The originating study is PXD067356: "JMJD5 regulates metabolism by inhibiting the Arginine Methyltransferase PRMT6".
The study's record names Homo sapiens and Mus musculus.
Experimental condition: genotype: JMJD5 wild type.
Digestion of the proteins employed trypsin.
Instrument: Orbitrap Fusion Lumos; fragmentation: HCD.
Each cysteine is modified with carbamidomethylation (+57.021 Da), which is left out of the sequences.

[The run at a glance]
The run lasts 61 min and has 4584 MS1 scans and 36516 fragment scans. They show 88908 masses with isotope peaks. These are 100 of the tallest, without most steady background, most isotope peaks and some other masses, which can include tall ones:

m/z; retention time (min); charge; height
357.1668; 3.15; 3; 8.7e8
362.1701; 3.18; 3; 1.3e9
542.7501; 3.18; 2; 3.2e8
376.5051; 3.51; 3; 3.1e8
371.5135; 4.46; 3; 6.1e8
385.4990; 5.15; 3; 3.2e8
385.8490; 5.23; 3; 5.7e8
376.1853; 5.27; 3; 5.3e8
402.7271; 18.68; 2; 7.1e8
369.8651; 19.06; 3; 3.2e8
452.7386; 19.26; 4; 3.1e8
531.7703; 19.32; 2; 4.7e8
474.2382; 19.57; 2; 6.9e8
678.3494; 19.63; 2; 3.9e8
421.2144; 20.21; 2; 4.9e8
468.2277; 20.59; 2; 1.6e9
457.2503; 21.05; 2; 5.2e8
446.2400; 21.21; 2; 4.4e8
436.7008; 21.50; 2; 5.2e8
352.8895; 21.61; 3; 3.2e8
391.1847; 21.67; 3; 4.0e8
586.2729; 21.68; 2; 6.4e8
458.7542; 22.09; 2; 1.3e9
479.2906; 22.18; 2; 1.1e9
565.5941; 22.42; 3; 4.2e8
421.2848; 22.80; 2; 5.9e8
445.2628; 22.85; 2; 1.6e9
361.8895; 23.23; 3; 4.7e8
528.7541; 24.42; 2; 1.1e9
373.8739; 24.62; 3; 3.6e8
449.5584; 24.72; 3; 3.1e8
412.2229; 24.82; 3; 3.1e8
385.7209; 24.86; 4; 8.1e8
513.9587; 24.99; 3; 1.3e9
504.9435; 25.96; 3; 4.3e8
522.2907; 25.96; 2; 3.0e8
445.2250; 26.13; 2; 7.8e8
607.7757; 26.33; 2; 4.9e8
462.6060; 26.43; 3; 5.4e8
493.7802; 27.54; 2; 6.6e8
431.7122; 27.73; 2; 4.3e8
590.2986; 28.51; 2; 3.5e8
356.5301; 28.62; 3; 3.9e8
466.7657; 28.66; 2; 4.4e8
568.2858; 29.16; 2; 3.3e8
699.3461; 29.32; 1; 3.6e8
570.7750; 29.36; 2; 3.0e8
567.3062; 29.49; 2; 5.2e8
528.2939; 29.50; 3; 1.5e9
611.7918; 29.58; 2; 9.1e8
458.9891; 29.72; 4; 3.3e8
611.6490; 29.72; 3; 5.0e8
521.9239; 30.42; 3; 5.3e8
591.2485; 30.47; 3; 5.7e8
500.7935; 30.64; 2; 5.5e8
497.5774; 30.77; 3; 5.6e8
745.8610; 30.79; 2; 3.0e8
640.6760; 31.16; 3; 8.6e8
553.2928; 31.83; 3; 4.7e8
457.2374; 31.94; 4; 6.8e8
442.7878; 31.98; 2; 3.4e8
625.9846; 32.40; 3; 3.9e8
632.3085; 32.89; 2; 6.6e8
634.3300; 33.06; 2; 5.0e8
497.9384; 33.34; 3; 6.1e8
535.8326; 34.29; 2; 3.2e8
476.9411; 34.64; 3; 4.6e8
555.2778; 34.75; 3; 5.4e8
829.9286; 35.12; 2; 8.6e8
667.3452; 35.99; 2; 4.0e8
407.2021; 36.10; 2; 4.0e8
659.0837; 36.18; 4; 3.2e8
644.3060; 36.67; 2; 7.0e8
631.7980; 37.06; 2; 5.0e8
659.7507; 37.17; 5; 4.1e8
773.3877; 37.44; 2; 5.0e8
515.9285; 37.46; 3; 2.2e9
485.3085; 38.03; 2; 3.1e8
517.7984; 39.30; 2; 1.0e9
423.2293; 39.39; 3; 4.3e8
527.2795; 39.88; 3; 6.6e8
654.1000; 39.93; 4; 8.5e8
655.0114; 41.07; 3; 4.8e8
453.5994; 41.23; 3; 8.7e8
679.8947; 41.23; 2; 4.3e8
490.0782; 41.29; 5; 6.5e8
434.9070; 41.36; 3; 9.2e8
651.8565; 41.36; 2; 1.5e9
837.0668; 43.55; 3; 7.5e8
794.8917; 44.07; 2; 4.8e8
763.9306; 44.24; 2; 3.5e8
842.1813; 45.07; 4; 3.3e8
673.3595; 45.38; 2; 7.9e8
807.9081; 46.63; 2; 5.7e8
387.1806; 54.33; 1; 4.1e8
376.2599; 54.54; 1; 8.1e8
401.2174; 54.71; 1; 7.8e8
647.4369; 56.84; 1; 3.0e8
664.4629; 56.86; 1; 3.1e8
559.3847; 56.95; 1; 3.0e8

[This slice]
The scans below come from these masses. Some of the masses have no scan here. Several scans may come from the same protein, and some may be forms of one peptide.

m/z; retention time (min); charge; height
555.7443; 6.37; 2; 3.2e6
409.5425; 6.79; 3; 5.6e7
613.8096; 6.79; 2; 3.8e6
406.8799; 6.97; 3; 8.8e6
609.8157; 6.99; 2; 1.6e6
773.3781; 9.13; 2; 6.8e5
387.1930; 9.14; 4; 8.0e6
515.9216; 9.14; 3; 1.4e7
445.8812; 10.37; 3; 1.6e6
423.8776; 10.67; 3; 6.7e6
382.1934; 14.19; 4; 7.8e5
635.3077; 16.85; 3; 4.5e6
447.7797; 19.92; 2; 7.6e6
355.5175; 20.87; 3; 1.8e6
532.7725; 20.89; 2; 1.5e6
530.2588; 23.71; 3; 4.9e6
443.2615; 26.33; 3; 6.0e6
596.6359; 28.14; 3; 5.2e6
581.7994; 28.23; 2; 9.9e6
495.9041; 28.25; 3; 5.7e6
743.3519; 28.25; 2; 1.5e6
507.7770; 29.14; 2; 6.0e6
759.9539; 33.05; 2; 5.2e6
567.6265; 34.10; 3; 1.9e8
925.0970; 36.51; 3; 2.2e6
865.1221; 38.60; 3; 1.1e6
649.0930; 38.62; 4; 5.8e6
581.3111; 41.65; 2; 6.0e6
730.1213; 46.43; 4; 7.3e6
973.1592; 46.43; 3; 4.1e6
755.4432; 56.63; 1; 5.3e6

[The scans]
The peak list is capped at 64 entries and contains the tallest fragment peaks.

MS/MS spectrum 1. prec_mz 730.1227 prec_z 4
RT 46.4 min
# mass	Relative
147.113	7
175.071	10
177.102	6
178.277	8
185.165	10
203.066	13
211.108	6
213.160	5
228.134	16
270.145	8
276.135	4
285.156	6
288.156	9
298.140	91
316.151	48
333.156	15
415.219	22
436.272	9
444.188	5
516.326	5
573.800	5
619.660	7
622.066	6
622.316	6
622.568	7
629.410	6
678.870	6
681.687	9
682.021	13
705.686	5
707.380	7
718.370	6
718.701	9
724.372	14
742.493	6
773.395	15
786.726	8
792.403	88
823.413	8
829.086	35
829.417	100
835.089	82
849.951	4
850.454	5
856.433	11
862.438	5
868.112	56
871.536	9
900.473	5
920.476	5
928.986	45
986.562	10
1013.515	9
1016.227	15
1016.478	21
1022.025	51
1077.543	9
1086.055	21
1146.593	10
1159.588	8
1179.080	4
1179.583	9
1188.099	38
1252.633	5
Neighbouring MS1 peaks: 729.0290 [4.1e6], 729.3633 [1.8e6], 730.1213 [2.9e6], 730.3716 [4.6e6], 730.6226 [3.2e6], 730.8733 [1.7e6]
Fragment matches:
| m/z | ion |
|---|---|
| 147.113 | y_1+ |
| 516.326 | y_4+ |
| 629.410 | y_5+ |
| 742.493 | y_6+ |
| 871.536 | y_7+ |
| 436.272 | y_7++ |
| 986.562 | y_8+ |
| 1146.593 | y_9+ |
| 573.800 | y_9++ |
| 678.870 | y_11++ |
| 707.380 | y_12++ |
| 849.951 | y_14++ |
| 900.473 | y_15++ |
| 928.986 | y_16++ |
| 619.660 | y_16+++ |
| 1022.025 | y_17++ |
| 681.687 | y_17+++ |
| 1086.055 | y_18++ |
| 724.372 | y_18+++ |
| 1159.588 | y_19++ |
| 773.395 | y_19+++ |
| 1188.099 | y_20++ |
| 792.403 | y_20+++ |
| 835.089 | y_21+++ |
| 868.112 | y_22+++ |
| 203.066 | b_2+ |
| 316.151 | b_3+ |
| 415.219 | b_4+ |
| 920.476 | y_16-NH3++ |
| 1013.515 | y_17-NH3++ |
| 1077.543 | y_18-NH3++ |
| 1179.583 | y_20-NH3++ |
| 298.140 | b_3-H2O+ |
| 175.071 | a_2+ |
| 288.156 | a_3+ |
| 185.165 | internal IV-CO |
| 213.160 | internal IV |
| 228.134 | internal VQ |
| 276.135 | internal FQ |
| 285.156 | internal VQG |
| 333.156 | internal QGF |
| 682.021 | y_17+++ iso1 |
| 850.454 | y_14++ iso1 |
First choice: DSIVQGFQWGTREGPLCDELIRNVK
Estimated confidence: firm
Other contenders: none in contention

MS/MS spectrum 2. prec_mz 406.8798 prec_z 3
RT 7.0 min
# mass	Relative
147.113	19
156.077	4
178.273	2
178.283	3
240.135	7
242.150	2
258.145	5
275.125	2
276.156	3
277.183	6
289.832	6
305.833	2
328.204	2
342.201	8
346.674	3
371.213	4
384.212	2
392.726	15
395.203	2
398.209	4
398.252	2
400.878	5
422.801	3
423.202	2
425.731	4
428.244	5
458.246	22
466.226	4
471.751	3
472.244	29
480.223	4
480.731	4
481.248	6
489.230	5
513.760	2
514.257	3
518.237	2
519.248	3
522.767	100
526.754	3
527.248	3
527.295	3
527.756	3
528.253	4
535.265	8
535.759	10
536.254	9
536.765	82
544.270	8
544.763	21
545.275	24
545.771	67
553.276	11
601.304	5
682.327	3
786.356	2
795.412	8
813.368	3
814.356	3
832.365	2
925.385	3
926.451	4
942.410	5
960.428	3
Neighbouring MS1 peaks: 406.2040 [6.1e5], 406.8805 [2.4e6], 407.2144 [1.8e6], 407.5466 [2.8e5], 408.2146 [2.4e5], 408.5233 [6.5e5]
Fragment matches:
| m/z | ion |
|---|---|
| 147.113 | y_1+ |
| 276.156 | y_2+ |
| 346.674 | y_5++ |
| 553.276 | y_8++ |
| 242.150 | b_2+ |
| 398.252 | b_3+ |
| 527.295 | b_4+ |
| 342.201 | b_5++ |
| 472.244 | b_7++ |
| 536.765 | b_8++ |
| 258.145 | y_2-H2O+ |
| 480.731 | y_7-NH3++ |
| 544.270 | y_8-H2O++ |
| 544.763 | y_8-NH3++ |
| 795.412 | b_6-NH3+ |
| 398.209 | b_6-NH3++ |
| 926.451 | b_7-NH3+ |
| 527.756 | b_8-H2O++ |
| 528.253 | b_8-NH3++ |
| 400.878 | p-H2O+++ |
First choice: IQREREMEK
Estimated confidence: firm
Other contenders: none in contention

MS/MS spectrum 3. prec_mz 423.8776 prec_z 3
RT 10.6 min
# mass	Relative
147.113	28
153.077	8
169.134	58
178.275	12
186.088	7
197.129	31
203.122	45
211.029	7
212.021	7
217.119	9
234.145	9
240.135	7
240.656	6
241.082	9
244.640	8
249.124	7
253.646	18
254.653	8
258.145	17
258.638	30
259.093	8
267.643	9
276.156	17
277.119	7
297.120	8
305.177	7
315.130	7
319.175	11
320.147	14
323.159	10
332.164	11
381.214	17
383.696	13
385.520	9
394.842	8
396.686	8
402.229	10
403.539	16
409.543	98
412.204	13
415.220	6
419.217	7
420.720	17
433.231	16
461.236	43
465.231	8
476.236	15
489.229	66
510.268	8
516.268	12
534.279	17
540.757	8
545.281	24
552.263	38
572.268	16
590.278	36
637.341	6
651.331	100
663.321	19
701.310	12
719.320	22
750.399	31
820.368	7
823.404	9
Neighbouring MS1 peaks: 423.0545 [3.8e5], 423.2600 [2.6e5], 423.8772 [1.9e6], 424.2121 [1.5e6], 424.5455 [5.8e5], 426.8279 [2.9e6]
Fragment matches: -
First choice: unidentified

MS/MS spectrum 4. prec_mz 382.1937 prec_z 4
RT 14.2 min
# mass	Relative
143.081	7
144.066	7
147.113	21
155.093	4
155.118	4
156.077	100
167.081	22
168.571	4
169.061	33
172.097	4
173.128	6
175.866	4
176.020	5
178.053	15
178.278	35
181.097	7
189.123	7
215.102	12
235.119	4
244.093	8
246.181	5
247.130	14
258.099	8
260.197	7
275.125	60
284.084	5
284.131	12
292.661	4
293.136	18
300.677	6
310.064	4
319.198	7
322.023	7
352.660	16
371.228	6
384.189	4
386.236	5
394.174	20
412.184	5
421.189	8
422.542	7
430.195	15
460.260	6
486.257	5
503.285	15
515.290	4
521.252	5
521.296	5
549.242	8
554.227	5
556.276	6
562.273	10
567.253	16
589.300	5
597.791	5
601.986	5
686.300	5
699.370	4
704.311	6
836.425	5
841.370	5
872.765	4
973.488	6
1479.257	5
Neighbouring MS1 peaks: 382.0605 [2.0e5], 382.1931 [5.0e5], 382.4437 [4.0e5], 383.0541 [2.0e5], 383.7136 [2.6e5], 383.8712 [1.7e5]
Fragment matches: -
First choice: not identified

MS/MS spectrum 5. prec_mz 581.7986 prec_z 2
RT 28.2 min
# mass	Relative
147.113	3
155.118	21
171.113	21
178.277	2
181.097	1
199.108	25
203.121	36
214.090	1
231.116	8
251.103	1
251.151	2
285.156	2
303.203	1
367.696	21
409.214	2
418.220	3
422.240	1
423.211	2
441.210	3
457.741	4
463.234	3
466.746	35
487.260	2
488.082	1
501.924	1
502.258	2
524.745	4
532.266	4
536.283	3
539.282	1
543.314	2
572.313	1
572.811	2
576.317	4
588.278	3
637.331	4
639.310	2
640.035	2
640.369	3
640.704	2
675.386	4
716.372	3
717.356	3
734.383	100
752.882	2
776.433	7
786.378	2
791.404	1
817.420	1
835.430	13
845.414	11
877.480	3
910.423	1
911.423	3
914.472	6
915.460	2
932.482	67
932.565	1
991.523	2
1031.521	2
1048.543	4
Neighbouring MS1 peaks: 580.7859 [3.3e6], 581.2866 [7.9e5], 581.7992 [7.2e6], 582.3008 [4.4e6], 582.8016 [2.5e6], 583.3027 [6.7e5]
Fragment matches:
| m/z | ion |
|---|---|
| 147.113 | y_1+ |
| 422.240 | y_3+ |
| 536.283 | y_4+ |
| 637.331 | y_5+ |
| 734.383 | y_6+ |
| 367.696 | y_6++ |
| 835.430 | y_7+ |
| 418.220 | y_7++ |
| 932.482 | y_8+ |
| 466.746 | y_8++ |
| 532.266 | y_9++ |
| 231.116 | b_2+ |
| 716.372 | y_6-H2O+ |
| 717.356 | y_6-NH3+ |
| 817.420 | y_7-H2O+ |
| 409.214 | y_7-H2O++ |
| 914.472 | y_8-H2O+ |
| 915.460 | y_8-NH3+ |
| 457.741 | y_8-H2O++ |
| 203.121 | a_2+ |
| 181.097 | internal PT-H2O |
| 199.108 | internal PT |
| 441.210 | internal PTNQ |
| 588.278 | internal PTNQF |
| 639.310 | internal PTPTNQ |
First choice: VMPTPTNQFK
Estimated confidence: firm
Other contenders: none in contention
Probably co-isolated: LGNTTVICGVK (2+), giving b_2+ 171.113, b_3+ 285.156, y_3+ 303.203, y_4+ 463.234, y_5+ 576.317, y_6+ 675.386, y_7+ 776.433, y_8+ 877.480, y_9+ 991.523, y_10+ 1048.543

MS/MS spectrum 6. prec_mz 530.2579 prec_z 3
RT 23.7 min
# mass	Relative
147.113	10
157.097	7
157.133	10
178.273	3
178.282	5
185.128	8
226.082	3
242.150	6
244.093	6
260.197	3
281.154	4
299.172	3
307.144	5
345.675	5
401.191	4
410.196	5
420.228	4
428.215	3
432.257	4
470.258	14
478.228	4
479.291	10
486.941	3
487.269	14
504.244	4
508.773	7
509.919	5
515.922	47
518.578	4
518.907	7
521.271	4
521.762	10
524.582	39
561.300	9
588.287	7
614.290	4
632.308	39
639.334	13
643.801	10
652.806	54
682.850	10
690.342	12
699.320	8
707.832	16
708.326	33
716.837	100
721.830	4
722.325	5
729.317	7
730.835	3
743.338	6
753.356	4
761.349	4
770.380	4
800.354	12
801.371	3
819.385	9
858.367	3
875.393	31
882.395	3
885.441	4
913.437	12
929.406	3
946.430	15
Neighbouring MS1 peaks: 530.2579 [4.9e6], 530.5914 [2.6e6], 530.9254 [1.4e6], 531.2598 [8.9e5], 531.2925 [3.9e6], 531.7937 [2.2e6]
Fragment matches:
| m/z | ion |
|---|---|
| 147.113 | y_1+ |
| 432.257 | y_3+ |
| 561.300 | y_4+ |
| 281.154 | y_4++ |
| 690.342 | y_5+ |
| 345.675 | y_5++ |
| 819.385 | y_6+ |
| 410.196 | y_6++ |
| 588.287 | y_9++ |
| 652.806 | y_10++ |
| 716.837 | y_11++ |
| 478.228 | y_11+++ |
| 157.097 | b_1+ |
| 770.380 | b_6+ |
| 721.830 | b_11++ |
| 801.371 | y_6-H2O+ |
| 401.191 | y_6-H2O++ |
| 643.801 | y_10-H2O++ |
| 707.832 | y_11-H2O++ |
| 708.326 | y_11-NH3++ |
| 753.356 | b_6-NH3+ |
| 882.395 | b_7-NH3+ |
| 524.582 | p-NH3+++ |
| 722.325 | b_11++ iso1 |
First choice: [Carbamyl]-LQERAEEEEREK
Estimated confidence: good
Other contenders: none in contention

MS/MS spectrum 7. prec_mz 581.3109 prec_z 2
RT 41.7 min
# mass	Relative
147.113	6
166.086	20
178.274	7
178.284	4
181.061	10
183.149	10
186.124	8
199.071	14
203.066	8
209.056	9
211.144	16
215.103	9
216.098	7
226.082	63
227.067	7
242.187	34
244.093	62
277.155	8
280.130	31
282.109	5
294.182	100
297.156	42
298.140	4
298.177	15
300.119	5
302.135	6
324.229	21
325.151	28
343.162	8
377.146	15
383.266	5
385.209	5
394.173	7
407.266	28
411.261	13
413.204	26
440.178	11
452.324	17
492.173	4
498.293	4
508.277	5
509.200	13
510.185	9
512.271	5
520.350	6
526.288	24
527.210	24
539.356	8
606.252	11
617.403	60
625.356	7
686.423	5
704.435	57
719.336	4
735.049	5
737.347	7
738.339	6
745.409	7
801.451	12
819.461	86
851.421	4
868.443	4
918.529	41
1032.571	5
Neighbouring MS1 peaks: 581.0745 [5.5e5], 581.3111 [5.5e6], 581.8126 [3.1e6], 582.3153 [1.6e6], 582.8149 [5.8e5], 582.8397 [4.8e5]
Fragment matches:
| m/z | ion |
|---|---|
| 166.086 | y_1+ |
| 294.182 | y_2+ |
| 407.266 | y_3+ |
| 520.350 | y_4+ |
| 617.403 | y_5+ |
| 704.435 | y_6+ |
| 819.461 | y_7+ |
| 918.529 | y_8+ |
| 1032.571 | y_9+ |
| 244.093 | b_2+ |
| 343.162 | b_3+ |
| 868.443 | b_8+ |
| 277.155 | y_2-NH3+ |
| 686.423 | y_6-H2O+ |
| 801.451 | y_7-H2O+ |
| 508.277 | y_9-NH3++ |
| 226.082 | b_2-H2O+ |
| 227.067 | b_2-NH3+ |
| 325.151 | b_3-H2O+ |
| 440.178 | b_4-H2O+ |
| 527.210 | b_5-H2O+ |
| 737.347 | b_7-H2O+ |
| 851.421 | b_8-NH3+ |
| 216.098 | a_2+ |
| 183.149 | internal PL-CO |
| 203.066 | internal DS |
| 211.144 | internal PL |
| 215.103 | internal VD |
| 242.187 | internal LK |
| 282.109 | internal DSP-H2O |
| 298.177 | internal SPL |
| 300.119 | internal DSP |
| 302.135 | internal VDS |
| 324.229 | internal PLL |
| 411.261 | internal SPLL |
| 413.204 | internal DSPL |
| 452.324 | internal PLLK |
First choice: ENVDSPLLKF
Estimated confidence: firm
Other contenders: none in contention

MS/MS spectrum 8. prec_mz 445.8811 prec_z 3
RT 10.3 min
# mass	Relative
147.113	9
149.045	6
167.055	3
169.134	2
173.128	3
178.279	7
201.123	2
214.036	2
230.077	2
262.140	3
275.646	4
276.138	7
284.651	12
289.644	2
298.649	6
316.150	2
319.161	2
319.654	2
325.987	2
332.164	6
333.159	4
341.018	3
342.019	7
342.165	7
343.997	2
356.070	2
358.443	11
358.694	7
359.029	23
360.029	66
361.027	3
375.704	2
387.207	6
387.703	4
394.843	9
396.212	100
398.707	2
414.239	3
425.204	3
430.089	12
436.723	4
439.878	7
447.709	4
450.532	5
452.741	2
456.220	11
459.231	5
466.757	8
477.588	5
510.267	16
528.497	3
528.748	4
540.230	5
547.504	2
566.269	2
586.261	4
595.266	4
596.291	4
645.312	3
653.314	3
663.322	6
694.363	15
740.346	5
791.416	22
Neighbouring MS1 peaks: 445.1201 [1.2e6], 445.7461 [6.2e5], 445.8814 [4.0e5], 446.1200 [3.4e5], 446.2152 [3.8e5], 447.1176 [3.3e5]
Fragment matches:
| m/z | ion |
|---|---|
| 147.113 | y_1+ |
| 262.140 | y_2+ |
| 425.204 | y_3+ |
| 540.230 | y_4+ |
| 653.314 | y_5+ |
| 740.346 | y_6+ |
| 459.231 | b_4+ |
| 596.291 | b_5+ |
| 298.649 | b_5++ |
| 342.165 | b_6++ |
| 398.707 | b_7++ |
| 456.220 | b_8++ |
| 595.266 | b_10++ |
| 289.644 | b_5-H2O++ |
| 333.159 | b_6-H2O++ |
| 447.709 | b_8-NH3++ |
| 528.748 | b_9-H2O++ |
| 586.261 | b_10-H2O++ |
| 439.878 | p-H2O+++ |
First choice: QRSSHSLDYDK
Estimated confidence: firm
Other contenders: none in contention

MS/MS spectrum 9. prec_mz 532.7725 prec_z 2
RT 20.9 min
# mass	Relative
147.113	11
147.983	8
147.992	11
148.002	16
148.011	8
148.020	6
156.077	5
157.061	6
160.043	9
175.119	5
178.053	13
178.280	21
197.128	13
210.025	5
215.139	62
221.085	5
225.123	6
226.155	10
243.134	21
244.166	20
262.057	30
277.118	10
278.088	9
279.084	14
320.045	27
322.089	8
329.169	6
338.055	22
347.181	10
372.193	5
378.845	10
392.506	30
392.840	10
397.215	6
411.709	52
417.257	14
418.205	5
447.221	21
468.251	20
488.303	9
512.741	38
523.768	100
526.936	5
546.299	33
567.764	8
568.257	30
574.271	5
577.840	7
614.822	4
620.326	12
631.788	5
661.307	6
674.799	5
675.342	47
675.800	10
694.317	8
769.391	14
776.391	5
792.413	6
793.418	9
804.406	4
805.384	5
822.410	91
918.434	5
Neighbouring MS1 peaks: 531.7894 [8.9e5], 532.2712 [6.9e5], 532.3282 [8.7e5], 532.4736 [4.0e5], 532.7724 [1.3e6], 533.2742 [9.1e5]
Fragment matches:
| m/z | ion |
|---|---|
| 147.113 | y_1+ |
| 417.257 | y_3+ |
| 546.299 | y_4+ |
| 675.342 | y_5+ |
| 822.410 | y_6+ |
| 411.709 | y_6++ |
| 468.251 | y_7++ |
| 243.134 | b_2+ |
| 918.434 | b_7+ |
| 329.169 | y_5-H2O++ |
| 804.406 | y_6-H2O+ |
| 805.384 | y_6-NH3+ |
| 225.123 | b_2-H2O+ |
| 372.193 | b_3-H2O+ |
| 215.139 | a_2+ |
| 523.768 | p-H2O++ |
| 277.118 | internal FE |
First choice: ELFEENRK
Estimated confidence: firm
Other contenders: none in contention

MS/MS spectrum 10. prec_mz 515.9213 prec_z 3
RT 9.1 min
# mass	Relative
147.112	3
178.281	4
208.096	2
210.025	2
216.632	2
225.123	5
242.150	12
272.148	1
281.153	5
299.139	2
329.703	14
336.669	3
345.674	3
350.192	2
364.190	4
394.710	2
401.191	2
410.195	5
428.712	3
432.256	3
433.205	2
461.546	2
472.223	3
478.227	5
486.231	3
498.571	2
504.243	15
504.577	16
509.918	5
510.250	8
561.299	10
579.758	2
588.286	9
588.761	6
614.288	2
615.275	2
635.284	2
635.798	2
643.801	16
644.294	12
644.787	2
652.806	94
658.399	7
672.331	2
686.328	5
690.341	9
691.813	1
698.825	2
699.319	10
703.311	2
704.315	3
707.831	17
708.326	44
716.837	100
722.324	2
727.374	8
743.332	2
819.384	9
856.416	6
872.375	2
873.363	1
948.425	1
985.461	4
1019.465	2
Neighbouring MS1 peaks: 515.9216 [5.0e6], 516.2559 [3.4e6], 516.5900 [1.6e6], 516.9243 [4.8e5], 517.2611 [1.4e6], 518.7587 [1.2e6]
Against scan 6, this peptide measures about 43.01 Da lighter. Shared peaks include that scan's y_5+, y_5++, y_6+, y_6++, y_9++, y_10++, y_11++ and y_11+++. Moved by the same mass: scan 6's b_6+ to 727.374.
Fragment matches:
| m/z | ion |
|---|---|
| 147.112 | y_1+ |
| 432.256 | y_3+ |
| 216.632 | y_3++ |
| 561.299 | y_4+ |
| 281.153 | y_4++ |
| 690.341 | y_5+ |
| 345.674 | y_5++ |
| 819.384 | y_6+ |
| 410.195 | y_6++ |
| 948.425 | y_7+ |
| 1019.465 | y_8+ |
| 588.286 | y_9++ |
| 652.806 | y_10++ |
| 716.837 | y_11++ |
| 478.227 | y_11+++ |
| 242.150 | b_2+ |
| 727.374 | b_6+ |
| 364.190 | b_6++ |
| 856.416 | b_7+ |
| 428.712 | b_7++ |
| 985.461 | b_8+ |
| 635.798 | b_10++ |
| 272.148 | y_4-H2O++ |
| 672.331 | y_5-H2O+ |
| 336.669 | y_5-H2O++ |
| 401.191 | y_6-H2O++ |
| 643.801 | y_10-H2O++ |
| 644.294 | y_10-NH3++ |
| 707.831 | y_11-H2O++ |
| 708.326 | y_11-NH3++ |
| 225.123 | b_2-NH3+ |
| 691.813 | b_11-NH3++ |
| 509.918 | p-H2O+++ |
| 510.250 | p-NH3+++ |
| 486.231 | internal ERAE |
First choice: LQERAEEEEREK
Estimated confidence: firm
Other contenders: none in contention

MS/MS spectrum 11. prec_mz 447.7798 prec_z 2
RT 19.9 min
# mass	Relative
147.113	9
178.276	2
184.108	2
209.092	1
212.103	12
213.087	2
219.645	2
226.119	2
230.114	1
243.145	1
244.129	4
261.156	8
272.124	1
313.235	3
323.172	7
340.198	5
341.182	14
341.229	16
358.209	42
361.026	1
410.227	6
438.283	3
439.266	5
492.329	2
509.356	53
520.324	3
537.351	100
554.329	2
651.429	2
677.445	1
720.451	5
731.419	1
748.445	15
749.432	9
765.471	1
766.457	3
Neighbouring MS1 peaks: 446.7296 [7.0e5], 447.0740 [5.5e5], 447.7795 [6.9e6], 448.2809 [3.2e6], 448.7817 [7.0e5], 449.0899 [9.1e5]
Fragment matches:
| m/z | ion |
|---|---|
| 147.113 | y_1+ |
| 261.156 | y_2+ |
| 358.209 | y_3+ |
| 554.329 | y_5+ |
| 341.229 | b_3+ |
| 438.283 | b_4+ |
| 219.645 | b_4++ |
| 537.351 | b_5+ |
| 748.445 | b_7+ |
| 243.145 | y_2-H2O+ |
| 244.129 | y_2-NH3+ |
| 340.198 | y_3-H2O+ |
| 341.182 | y_3-NH3+ |
| 520.324 | b_5-NH3+ |
| 731.419 | b_7-NH3+ |
| 313.235 | a_3+ |
| 509.356 | a_5+ |
| 720.451 | a_7+ |
| 439.266 | p-NH3++ |
| 184.108 | internal PN-CO |
| 212.103 | internal PN |
First choice: RAIPVPNK
Estimated confidence: firm
Other contenders: none in contention

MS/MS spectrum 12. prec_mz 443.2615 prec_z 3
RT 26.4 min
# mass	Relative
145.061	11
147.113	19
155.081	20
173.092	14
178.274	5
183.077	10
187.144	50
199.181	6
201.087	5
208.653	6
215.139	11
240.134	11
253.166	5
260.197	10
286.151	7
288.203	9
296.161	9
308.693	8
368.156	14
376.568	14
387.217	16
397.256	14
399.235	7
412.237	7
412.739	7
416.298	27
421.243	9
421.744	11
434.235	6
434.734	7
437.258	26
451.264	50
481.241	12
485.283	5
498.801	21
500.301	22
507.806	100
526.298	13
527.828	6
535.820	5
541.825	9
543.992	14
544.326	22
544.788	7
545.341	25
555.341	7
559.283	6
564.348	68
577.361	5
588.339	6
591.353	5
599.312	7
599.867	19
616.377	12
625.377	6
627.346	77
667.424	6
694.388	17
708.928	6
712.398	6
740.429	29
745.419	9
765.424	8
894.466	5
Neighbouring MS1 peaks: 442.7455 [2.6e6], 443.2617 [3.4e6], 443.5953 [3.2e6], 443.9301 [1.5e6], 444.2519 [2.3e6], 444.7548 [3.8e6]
Fragment matches:
| m/z | ion |
|---|---|
| 147.113 | y_1+ |
| 416.298 | y_3+ |
| 208.653 | y_3++ |
| 545.341 | y_4+ |
| 616.377 | y_5+ |
| 308.693 | y_5++ |
| 745.419 | y_6+ |
| 451.264 | y_7++ |
| 507.806 | y_8++ |
| 564.348 | y_9++ |
| 376.568 | y_9+++ |
| 599.867 | y_10++ |
| 201.087 | b_2+ |
| 712.398 | b_6+ |
| 498.801 | y_8-H2O++ |
| 555.341 | y_9-H2O++ |
| 591.353 | y_10-NH3++ |
| 183.077 | b_2-H2O+ |
| 296.161 | b_3-H2O+ |
| 694.388 | b_6-H2O+ |
| 765.424 | b_7-H2O+ |
| 894.466 | b_8-H2O+ |
| 173.092 | a_2+ |
| 437.258 | p-H2O+++ |
| 286.151 | internal RE |
| 399.235 | internal LRE |
First choice: EALLREAELRK
Estimated confidence: firm
Other contenders: none in contention

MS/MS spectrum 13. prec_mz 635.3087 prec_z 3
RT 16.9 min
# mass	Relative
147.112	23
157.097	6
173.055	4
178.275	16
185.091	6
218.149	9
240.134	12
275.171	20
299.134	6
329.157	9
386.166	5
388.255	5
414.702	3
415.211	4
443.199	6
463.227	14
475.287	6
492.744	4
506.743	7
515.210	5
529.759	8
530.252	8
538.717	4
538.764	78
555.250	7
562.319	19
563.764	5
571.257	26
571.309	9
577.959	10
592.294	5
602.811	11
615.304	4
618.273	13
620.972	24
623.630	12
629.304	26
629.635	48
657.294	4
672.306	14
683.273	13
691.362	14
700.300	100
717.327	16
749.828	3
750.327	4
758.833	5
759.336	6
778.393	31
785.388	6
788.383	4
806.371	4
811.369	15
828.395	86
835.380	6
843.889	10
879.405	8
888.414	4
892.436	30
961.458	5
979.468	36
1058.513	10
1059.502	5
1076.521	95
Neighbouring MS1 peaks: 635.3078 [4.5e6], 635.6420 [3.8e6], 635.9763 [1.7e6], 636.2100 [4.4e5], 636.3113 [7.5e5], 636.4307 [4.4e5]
Fragment matches:
| m/z | ion |
|---|---|
| 147.112 | y_1+ |
| 218.149 | y_2+ |
| 275.171 | y_3+ |
| 388.255 | y_4+ |
| 475.287 | y_5+ |
| 562.319 | y_6+ |
| 691.362 | y_7+ |
| 778.393 | y_8+ |
| 892.436 | y_9+ |
| 979.468 | y_10+ |
| 1076.521 | y_11+ |
| 538.764 | y_11++ |
| 602.811 | y_12++ |
| 788.383 | y_15++ |
| 577.959 | y_16+++ |
| 173.055 | b_1+ |
| 329.157 | b_2+ |
| 443.199 | b_3+ |
| 571.257 | b_4+ |
| 700.300 | b_5+ |
| 828.395 | b_6+ |
| 414.702 | b_6++ |
| 463.227 | b_7++ |
| 506.743 | b_8++ |
| 563.764 | b_9++ |
| 758.833 | b_13++ |
| 843.889 | b_15++ |
| 879.405 | b_16++ |
| 961.458 | y_10-H2O+ |
| 1058.513 | y_11-H2O+ |
| 1059.502 | y_11-NH3+ |
| 529.759 | y_11-H2O++ |
| 530.252 | y_11-NH3++ |
| 683.273 | b_5-NH3+ |
| 811.369 | b_6-NH3+ |
| 555.250 | b_9-NH3++ |
| 749.828 | b_13-H2O++ |
| 750.327 | b_13-NH3++ |
| 806.371 | b_14-H2O++ |
| 835.380 | b_15-NH3++ |
| 672.306 | a_5+ |
| 629.304 | p-H2O+++ |
| 629.635 | p-NH3+++ |
| 157.097 | internal PS-CO |
| 185.091 | internal PS |
| 299.134 | internal PSN |
| 386.166 | internal PSNS |
| 515.210 | internal PSNSE |
| 759.336 | b_13++ iso1 |
First choice: [Carbamyl]-ERNQEKPSNSESSLGAK
Estimated confidence: good
Other contenders: none in contention

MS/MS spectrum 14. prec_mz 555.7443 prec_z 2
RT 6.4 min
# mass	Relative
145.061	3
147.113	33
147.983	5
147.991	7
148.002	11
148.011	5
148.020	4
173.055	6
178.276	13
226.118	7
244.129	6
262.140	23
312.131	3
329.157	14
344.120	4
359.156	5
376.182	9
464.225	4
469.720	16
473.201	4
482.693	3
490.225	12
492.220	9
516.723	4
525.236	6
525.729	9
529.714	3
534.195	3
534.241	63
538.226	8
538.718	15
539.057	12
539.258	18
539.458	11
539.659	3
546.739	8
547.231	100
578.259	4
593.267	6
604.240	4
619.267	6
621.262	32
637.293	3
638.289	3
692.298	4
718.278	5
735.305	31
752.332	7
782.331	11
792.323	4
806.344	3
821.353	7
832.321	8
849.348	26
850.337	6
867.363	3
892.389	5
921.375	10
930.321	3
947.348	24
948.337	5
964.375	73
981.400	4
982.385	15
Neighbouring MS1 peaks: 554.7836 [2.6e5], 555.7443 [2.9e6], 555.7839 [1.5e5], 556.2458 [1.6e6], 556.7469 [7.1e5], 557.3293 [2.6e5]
Fragment matches:
| m/z | ion |
|---|---|
| 147.113 | y_1+ |
| 262.140 | y_2+ |
| 376.182 | y_3+ |
| 490.225 | y_4+ |
| 619.267 | y_5+ |
| 782.331 | y_6+ |
| 469.720 | y_7++ |
| 173.055 | b_1+ |
| 329.157 | b_2+ |
| 492.220 | b_3+ |
| 621.262 | b_4+ |
| 735.305 | b_5+ |
| 849.348 | b_6+ |
| 964.375 | b_7+ |
| 482.693 | b_7++ |
| 244.129 | y_2-H2O+ |
| 359.156 | y_3-NH3+ |
| 473.201 | y_4-NH3+ |
| 312.131 | b_2-NH3+ |
| 604.240 | b_4-NH3+ |
| 718.278 | b_5-NH3+ |
| 832.321 | b_6-NH3+ |
| 947.348 | b_7-NH3+ |
| 145.061 | a_1+ |
| 464.225 | a_3+ |
| 593.267 | a_4+ |
| 821.353 | a_6+ |
| 546.739 | p-H2O++ |
| 547.231 | p-NH3++ |
| 344.120 | internal NND |
First choice: [Carbamyl]-ERYENNDK
Estimated confidence: good
Other contenders: none in contention

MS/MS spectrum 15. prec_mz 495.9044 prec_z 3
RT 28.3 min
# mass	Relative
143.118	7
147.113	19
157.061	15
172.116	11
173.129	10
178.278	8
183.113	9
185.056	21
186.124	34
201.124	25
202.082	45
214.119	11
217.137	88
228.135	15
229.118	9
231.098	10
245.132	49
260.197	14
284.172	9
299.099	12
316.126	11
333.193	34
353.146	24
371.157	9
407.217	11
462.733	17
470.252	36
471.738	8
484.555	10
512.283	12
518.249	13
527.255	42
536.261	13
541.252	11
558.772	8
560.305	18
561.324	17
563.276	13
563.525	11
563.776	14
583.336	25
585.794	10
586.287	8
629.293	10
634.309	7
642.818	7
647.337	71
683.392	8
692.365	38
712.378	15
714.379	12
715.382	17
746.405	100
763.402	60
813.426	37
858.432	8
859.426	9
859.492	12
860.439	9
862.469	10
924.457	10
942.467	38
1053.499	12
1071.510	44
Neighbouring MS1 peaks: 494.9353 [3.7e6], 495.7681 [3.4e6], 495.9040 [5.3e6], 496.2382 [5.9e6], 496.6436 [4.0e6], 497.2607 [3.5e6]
Fragment matches:
| m/z | ion |
|---|---|
| 147.113 | y_1+ |
| 333.193 | y_2+ |
| 470.252 | y_3+ |
| 583.336 | y_4+ |
| 712.378 | y_5+ |
| 813.426 | y_6+ |
| 407.217 | y_6++ |
| 942.467 | y_7+ |
| 471.738 | y_7++ |
| 1071.510 | y_8+ |
| 536.261 | y_8++ |
| 585.794 | y_9++ |
| 642.818 | y_10++ |
| 202.082 | b_2+ |
| 316.126 | b_3+ |
| 924.457 | y_7-H2O+ |
| 462.733 | y_7-H2O++ |
| 1053.499 | y_8-H2O+ |
| 527.255 | y_8-H2O++ |
| 185.056 | b_2-NH3+ |
| 299.099 | b_3-NH3+ |
First choice: SNNVEETEIHWK
Estimated confidence: firm
Other contenders: none in contention

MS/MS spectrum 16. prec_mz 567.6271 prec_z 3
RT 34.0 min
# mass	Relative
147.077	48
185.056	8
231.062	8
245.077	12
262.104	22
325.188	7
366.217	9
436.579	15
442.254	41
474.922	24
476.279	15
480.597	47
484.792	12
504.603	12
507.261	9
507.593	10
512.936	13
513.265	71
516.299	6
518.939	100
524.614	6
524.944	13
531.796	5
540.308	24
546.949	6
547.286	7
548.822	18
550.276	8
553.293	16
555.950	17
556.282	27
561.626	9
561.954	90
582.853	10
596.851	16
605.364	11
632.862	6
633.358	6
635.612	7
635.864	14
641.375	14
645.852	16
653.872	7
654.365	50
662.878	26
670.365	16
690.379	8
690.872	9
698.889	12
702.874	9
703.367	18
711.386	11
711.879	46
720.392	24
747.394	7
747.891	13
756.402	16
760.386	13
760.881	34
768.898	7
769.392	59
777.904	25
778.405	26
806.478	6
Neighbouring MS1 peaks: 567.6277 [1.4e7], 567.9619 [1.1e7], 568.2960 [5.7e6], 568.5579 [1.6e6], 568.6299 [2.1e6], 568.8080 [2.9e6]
Fragment matches: -
First choice: no peptide assigned

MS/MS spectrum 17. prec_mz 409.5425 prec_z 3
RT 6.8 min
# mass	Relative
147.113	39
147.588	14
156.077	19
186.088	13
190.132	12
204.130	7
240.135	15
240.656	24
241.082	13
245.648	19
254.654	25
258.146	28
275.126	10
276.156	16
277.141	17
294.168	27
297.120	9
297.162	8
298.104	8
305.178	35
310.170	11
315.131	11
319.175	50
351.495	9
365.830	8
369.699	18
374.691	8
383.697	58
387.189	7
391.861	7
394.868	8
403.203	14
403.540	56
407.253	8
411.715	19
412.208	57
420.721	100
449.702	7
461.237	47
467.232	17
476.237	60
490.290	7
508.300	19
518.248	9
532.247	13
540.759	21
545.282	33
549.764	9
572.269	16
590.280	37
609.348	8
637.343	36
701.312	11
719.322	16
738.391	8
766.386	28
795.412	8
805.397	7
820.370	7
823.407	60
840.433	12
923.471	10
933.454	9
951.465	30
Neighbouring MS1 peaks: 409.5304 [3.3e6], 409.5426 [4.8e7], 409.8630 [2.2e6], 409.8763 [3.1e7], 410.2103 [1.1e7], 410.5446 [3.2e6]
Fragment matches:
| m/z | ion |
|---|---|
| 147.113 | y_1+ |
| 276.156 | y_2+ |
| 461.237 | y_4+ |
| 590.280 | y_5+ |
| 719.322 | y_6+ |
| 820.370 | y_7+ |
| 933.454 | y_8+ |
| 467.232 | y_8++ |
| 545.282 | y_9++ |
| 294.168 | b_2+ |
| 147.588 | b_2++ |
| 407.253 | b_3+ |
| 204.130 | b_3++ |
| 508.300 | b_4+ |
| 254.654 | b_4++ |
| 637.343 | b_5+ |
| 319.175 | b_5++ |
| 766.386 | b_6+ |
| 383.697 | b_6++ |
| 823.407 | b_7+ |
| 412.208 | b_7++ |
| 951.465 | b_8+ |
| 476.237 | b_8++ |
| 540.759 | b_9++ |
| 258.146 | y_2-H2O+ |
| 387.189 | y_3-NH3+ |
| 572.269 | y_5-H2O+ |
| 701.312 | y_6-H2O+ |
| 277.141 | b_2-NH3+ |
| 490.290 | b_4-H2O+ |
| 245.648 | b_4-H2O++ |
| 310.170 | b_5-H2O++ |
| 374.691 | b_6-H2O++ |
| 805.397 | b_7-H2O+ |
| 403.203 | b_7-H2O++ |
| 532.247 | b_9-NH3++ |
| 609.348 | a_5+ |
| 738.391 | a_6+ |
| 795.412 | a_7+ |
| 923.471 | a_8+ |
| 403.540 | p-H2O+++ |
| 186.088 | internal GQ |
| 297.120 | internal EGQ-H2O |
| 315.131 | internal EGQ |
First choice: HRLTEEGQEK
Estimated confidence: firm
Other contenders: none in contention

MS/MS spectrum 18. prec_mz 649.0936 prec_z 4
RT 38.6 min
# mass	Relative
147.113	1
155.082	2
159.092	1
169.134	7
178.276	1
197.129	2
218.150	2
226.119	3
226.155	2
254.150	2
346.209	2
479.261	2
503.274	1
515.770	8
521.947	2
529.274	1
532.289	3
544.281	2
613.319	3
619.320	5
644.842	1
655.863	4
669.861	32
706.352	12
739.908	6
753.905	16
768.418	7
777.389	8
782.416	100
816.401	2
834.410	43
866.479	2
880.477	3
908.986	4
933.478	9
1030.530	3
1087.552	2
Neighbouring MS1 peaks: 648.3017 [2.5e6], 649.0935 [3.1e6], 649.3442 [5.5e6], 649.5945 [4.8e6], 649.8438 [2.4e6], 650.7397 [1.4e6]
Fragment matches:
| m/z | ion |
|---|---|
| 147.113 | y_1+ |
| 218.150 | y_2+ |
| 346.209 | y_3+ |
| 532.289 | y_4+ |
| 619.320 | y_5+ |
| 706.352 | y_6+ |
| 777.389 | y_7+ |
| 834.410 | y_8+ |
| 933.478 | y_9+ |
| 1030.530 | y_10+ |
| 515.770 | y_10++ |
| 1087.552 | y_11+ |
| 544.281 | y_11++ |
| 529.274 | b_10++ |
| 613.319 | b_12++ |
| 669.861 | b_13++ |
| 479.261 | b_14+++ |
| 753.905 | b_15++ |
| 782.416 | b_16++ |
| 521.947 | b_16+++ |
| 880.477 | b_18++ |
| 908.986 | b_19++ |
| 816.401 | y_8-H2O+ |
| 644.842 | p-NH3++++ |
| 155.082 | internal GP |
| 169.134 | internal PV-CO |
| 197.129 | internal PV |
| 226.119 | internal GPA |
| 254.150 | internal GPV |
| 159.092 | W immonium |
First choice: SGRMGPAMLRPALPAGPVGASSWQAK
Estimated confidence: firm
Other contenders: none in contention

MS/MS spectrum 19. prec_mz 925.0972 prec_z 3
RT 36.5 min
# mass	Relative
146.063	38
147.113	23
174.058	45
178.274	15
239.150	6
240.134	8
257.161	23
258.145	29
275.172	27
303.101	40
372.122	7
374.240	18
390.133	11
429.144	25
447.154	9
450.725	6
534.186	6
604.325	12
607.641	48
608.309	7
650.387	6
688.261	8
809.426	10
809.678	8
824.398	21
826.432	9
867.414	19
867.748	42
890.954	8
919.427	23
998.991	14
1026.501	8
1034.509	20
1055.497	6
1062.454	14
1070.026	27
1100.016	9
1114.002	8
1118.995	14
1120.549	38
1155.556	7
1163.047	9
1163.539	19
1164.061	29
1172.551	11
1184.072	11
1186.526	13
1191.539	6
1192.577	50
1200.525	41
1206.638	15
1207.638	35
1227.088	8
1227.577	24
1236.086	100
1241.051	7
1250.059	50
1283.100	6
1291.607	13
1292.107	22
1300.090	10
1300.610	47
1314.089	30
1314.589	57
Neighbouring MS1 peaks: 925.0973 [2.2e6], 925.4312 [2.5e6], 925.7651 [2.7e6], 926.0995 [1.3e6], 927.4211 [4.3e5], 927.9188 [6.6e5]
Fragment matches:
| m/z | ion |
|---|---|
| 147.113 | y_1+ |
| 275.172 | y_2+ |
| 374.240 | y_3+ |
| 650.387 | y_5+ |
| 826.432 | y_13++ |
| 890.954 | y_14++ |
| 998.991 | y_16++ |
| 1034.509 | y_17++ |
| 1070.026 | y_18++ |
| 1120.549 | y_19++ |
| 1164.061 | y_20++ |
| 1192.577 | y_21++ |
| 1236.086 | y_22++ |
| 824.398 | y_22+++ |
| 1300.610 | y_23++ |
| 867.414 | y_23+++ |
| 174.058 | b_1+ |
| 303.101 | b_2+ |
| 390.133 | b_3+ |
| 447.154 | b_4+ |
| 534.186 | b_5+ |
| 1062.454 | b_19++ |
| 1118.995 | b_20++ |
| 1200.525 | b_21++ |
| 1250.059 | b_22++ |
| 1314.089 | b_23++ |
| 257.161 | y_2-H2O+ |
| 258.145 | y_2-NH3+ |
| 1155.556 | y_20-NH3++ |
| 1184.072 | y_21-NH3++ |
| 1227.088 | y_22-H2O++ |
| 1227.577 | y_22-NH3++ |
| 1291.607 | y_23-H2O++ |
| 1292.107 | y_23-NH3++ |
| 372.122 | b_3-H2O+ |
| 429.144 | b_4-H2O+ |
| 688.261 | b_7-H2O+ |
| 1241.051 | b_22-H2O++ |
| 146.063 | a_1+ |
| 919.427 | p-NH3+++ |
| 867.748 | y_23+++ iso1 |
| 1314.589 | b_23++ iso1 |
First choice: [Acetyl]-MESGSTAASEEARSLRECELYVQK
Estimated confidence: firm
Other contenders: none in contention

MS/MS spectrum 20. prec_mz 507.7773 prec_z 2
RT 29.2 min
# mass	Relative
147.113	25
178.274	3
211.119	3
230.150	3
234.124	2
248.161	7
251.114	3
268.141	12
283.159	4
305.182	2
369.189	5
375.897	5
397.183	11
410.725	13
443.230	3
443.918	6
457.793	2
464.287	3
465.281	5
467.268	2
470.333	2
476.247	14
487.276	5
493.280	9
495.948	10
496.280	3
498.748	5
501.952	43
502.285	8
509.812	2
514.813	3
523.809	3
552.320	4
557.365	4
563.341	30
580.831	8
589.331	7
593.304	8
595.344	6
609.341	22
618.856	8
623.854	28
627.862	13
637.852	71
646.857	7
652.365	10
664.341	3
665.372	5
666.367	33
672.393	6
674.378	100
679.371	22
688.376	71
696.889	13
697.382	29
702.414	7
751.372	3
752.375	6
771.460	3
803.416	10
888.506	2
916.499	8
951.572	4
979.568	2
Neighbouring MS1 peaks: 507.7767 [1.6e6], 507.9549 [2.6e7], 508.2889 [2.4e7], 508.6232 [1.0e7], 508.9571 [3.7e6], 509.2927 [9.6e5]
Relative to scan 7, the neutral mass is about 147.07 Da lighter. Shifted by that mass: scan 7's y_2+ to 147.113 (y_1+ here), y_5+ to 470.333 (y_4+ here), y_6+ to 557.365 (y_5+ here), y_7+ to 672.393 (y_6+ here), y_8+ to 771.460 (y_7+ here).
Fragment matches:
| m/z | ion |
|---|---|
| 147.113 | y_1+ |
| 470.333 | y_4+ |
| 557.365 | y_5+ |
| 672.393 | y_6+ |
| 771.460 | y_7+ |
First choice: ENVDSPLLK
Estimated confidence: good
Other contenders: none in contention

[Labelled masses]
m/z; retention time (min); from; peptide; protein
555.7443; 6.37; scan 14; [Carbamyl]-ERYENNDK; NSRP1
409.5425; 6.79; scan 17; HRLTEEGQEK; NSRP1
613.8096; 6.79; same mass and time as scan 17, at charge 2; HRLTEEGQEK; NSRP1
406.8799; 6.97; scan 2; IQREREMEK; NSRP1
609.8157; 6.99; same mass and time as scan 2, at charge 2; IQREREMEK; NSRP1
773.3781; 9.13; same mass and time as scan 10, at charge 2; LQERAEEEEREK; NSRP1
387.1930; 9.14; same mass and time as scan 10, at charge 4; LQERAEEEEREK; NSRP1
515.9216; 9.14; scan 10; LQERAEEEEREK; NSRP1
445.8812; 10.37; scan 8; QRSSHSLDYDK; TASOR
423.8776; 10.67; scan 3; unassigned; -
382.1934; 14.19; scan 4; unassigned; -
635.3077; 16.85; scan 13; [Carbamyl]-ERNQEKPSNSESSLGAK; NSRP1
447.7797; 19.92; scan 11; RAIPVPNK; GTSE1
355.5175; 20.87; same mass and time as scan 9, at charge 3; ELFEENRK; TASOR
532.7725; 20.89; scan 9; ELFEENRK; TASOR
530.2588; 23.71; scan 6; [Carbamyl]-LQERAEEEEREK; NSRP1
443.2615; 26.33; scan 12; EALLREAELRK; GNL3
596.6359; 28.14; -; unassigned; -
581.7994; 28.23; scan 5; VMPTPTNQFK; GTSE1
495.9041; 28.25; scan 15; SNNVEETEIHWK; TASOR
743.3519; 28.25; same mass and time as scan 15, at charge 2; SNNVEETEIHWK; TASOR
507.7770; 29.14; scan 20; ENVDSPLLK; GTSE1
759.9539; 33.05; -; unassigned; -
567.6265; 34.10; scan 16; unassigned; -
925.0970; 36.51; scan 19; [Acetyl]-MESGSTAASEEARSLRECELYVQK; PRKAR1A
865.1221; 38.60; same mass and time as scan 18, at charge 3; SGRMGPAMLRPALPAGPVGASSWQAK; GTSE1
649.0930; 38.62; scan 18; SGRMGPAMLRPALPAGPVGASSWQAK; GTSE1
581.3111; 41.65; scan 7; ENVDSPLLKF; GTSE1
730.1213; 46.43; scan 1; DSIVQGFQWGTREGPLCDELIRNVK; EFTUD2
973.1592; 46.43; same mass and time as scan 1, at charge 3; DSIVQGFQWGTREGPLCDELIRNVK; EFTUD2
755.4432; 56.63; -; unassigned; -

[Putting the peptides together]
- Scans 2, 6, 10, 13, 14 and 17: 5 peptides of Nuclear speckle splicing regulatory protein 1 (NSRP1, Q9H0G5). These scans cover residues 126-134, 152-163, 426-433 and 483-509 of its 558 residues.
- Scans 5, 7, 11, 18 and 20: 5 peptides of G2 and S phase-expressed protein 1 (GTSE1, Q9NYZ3). These scans cover residues 302-309, 373-398, 462-471 and 730-739 of its 739 residues.
- Scans 8, 9 and 15: 3 peptides of Protein TASOR (TASOR, Q9UK61). These scans cover residues 621-628, 668-678 and 905-916 of its 1670 residues.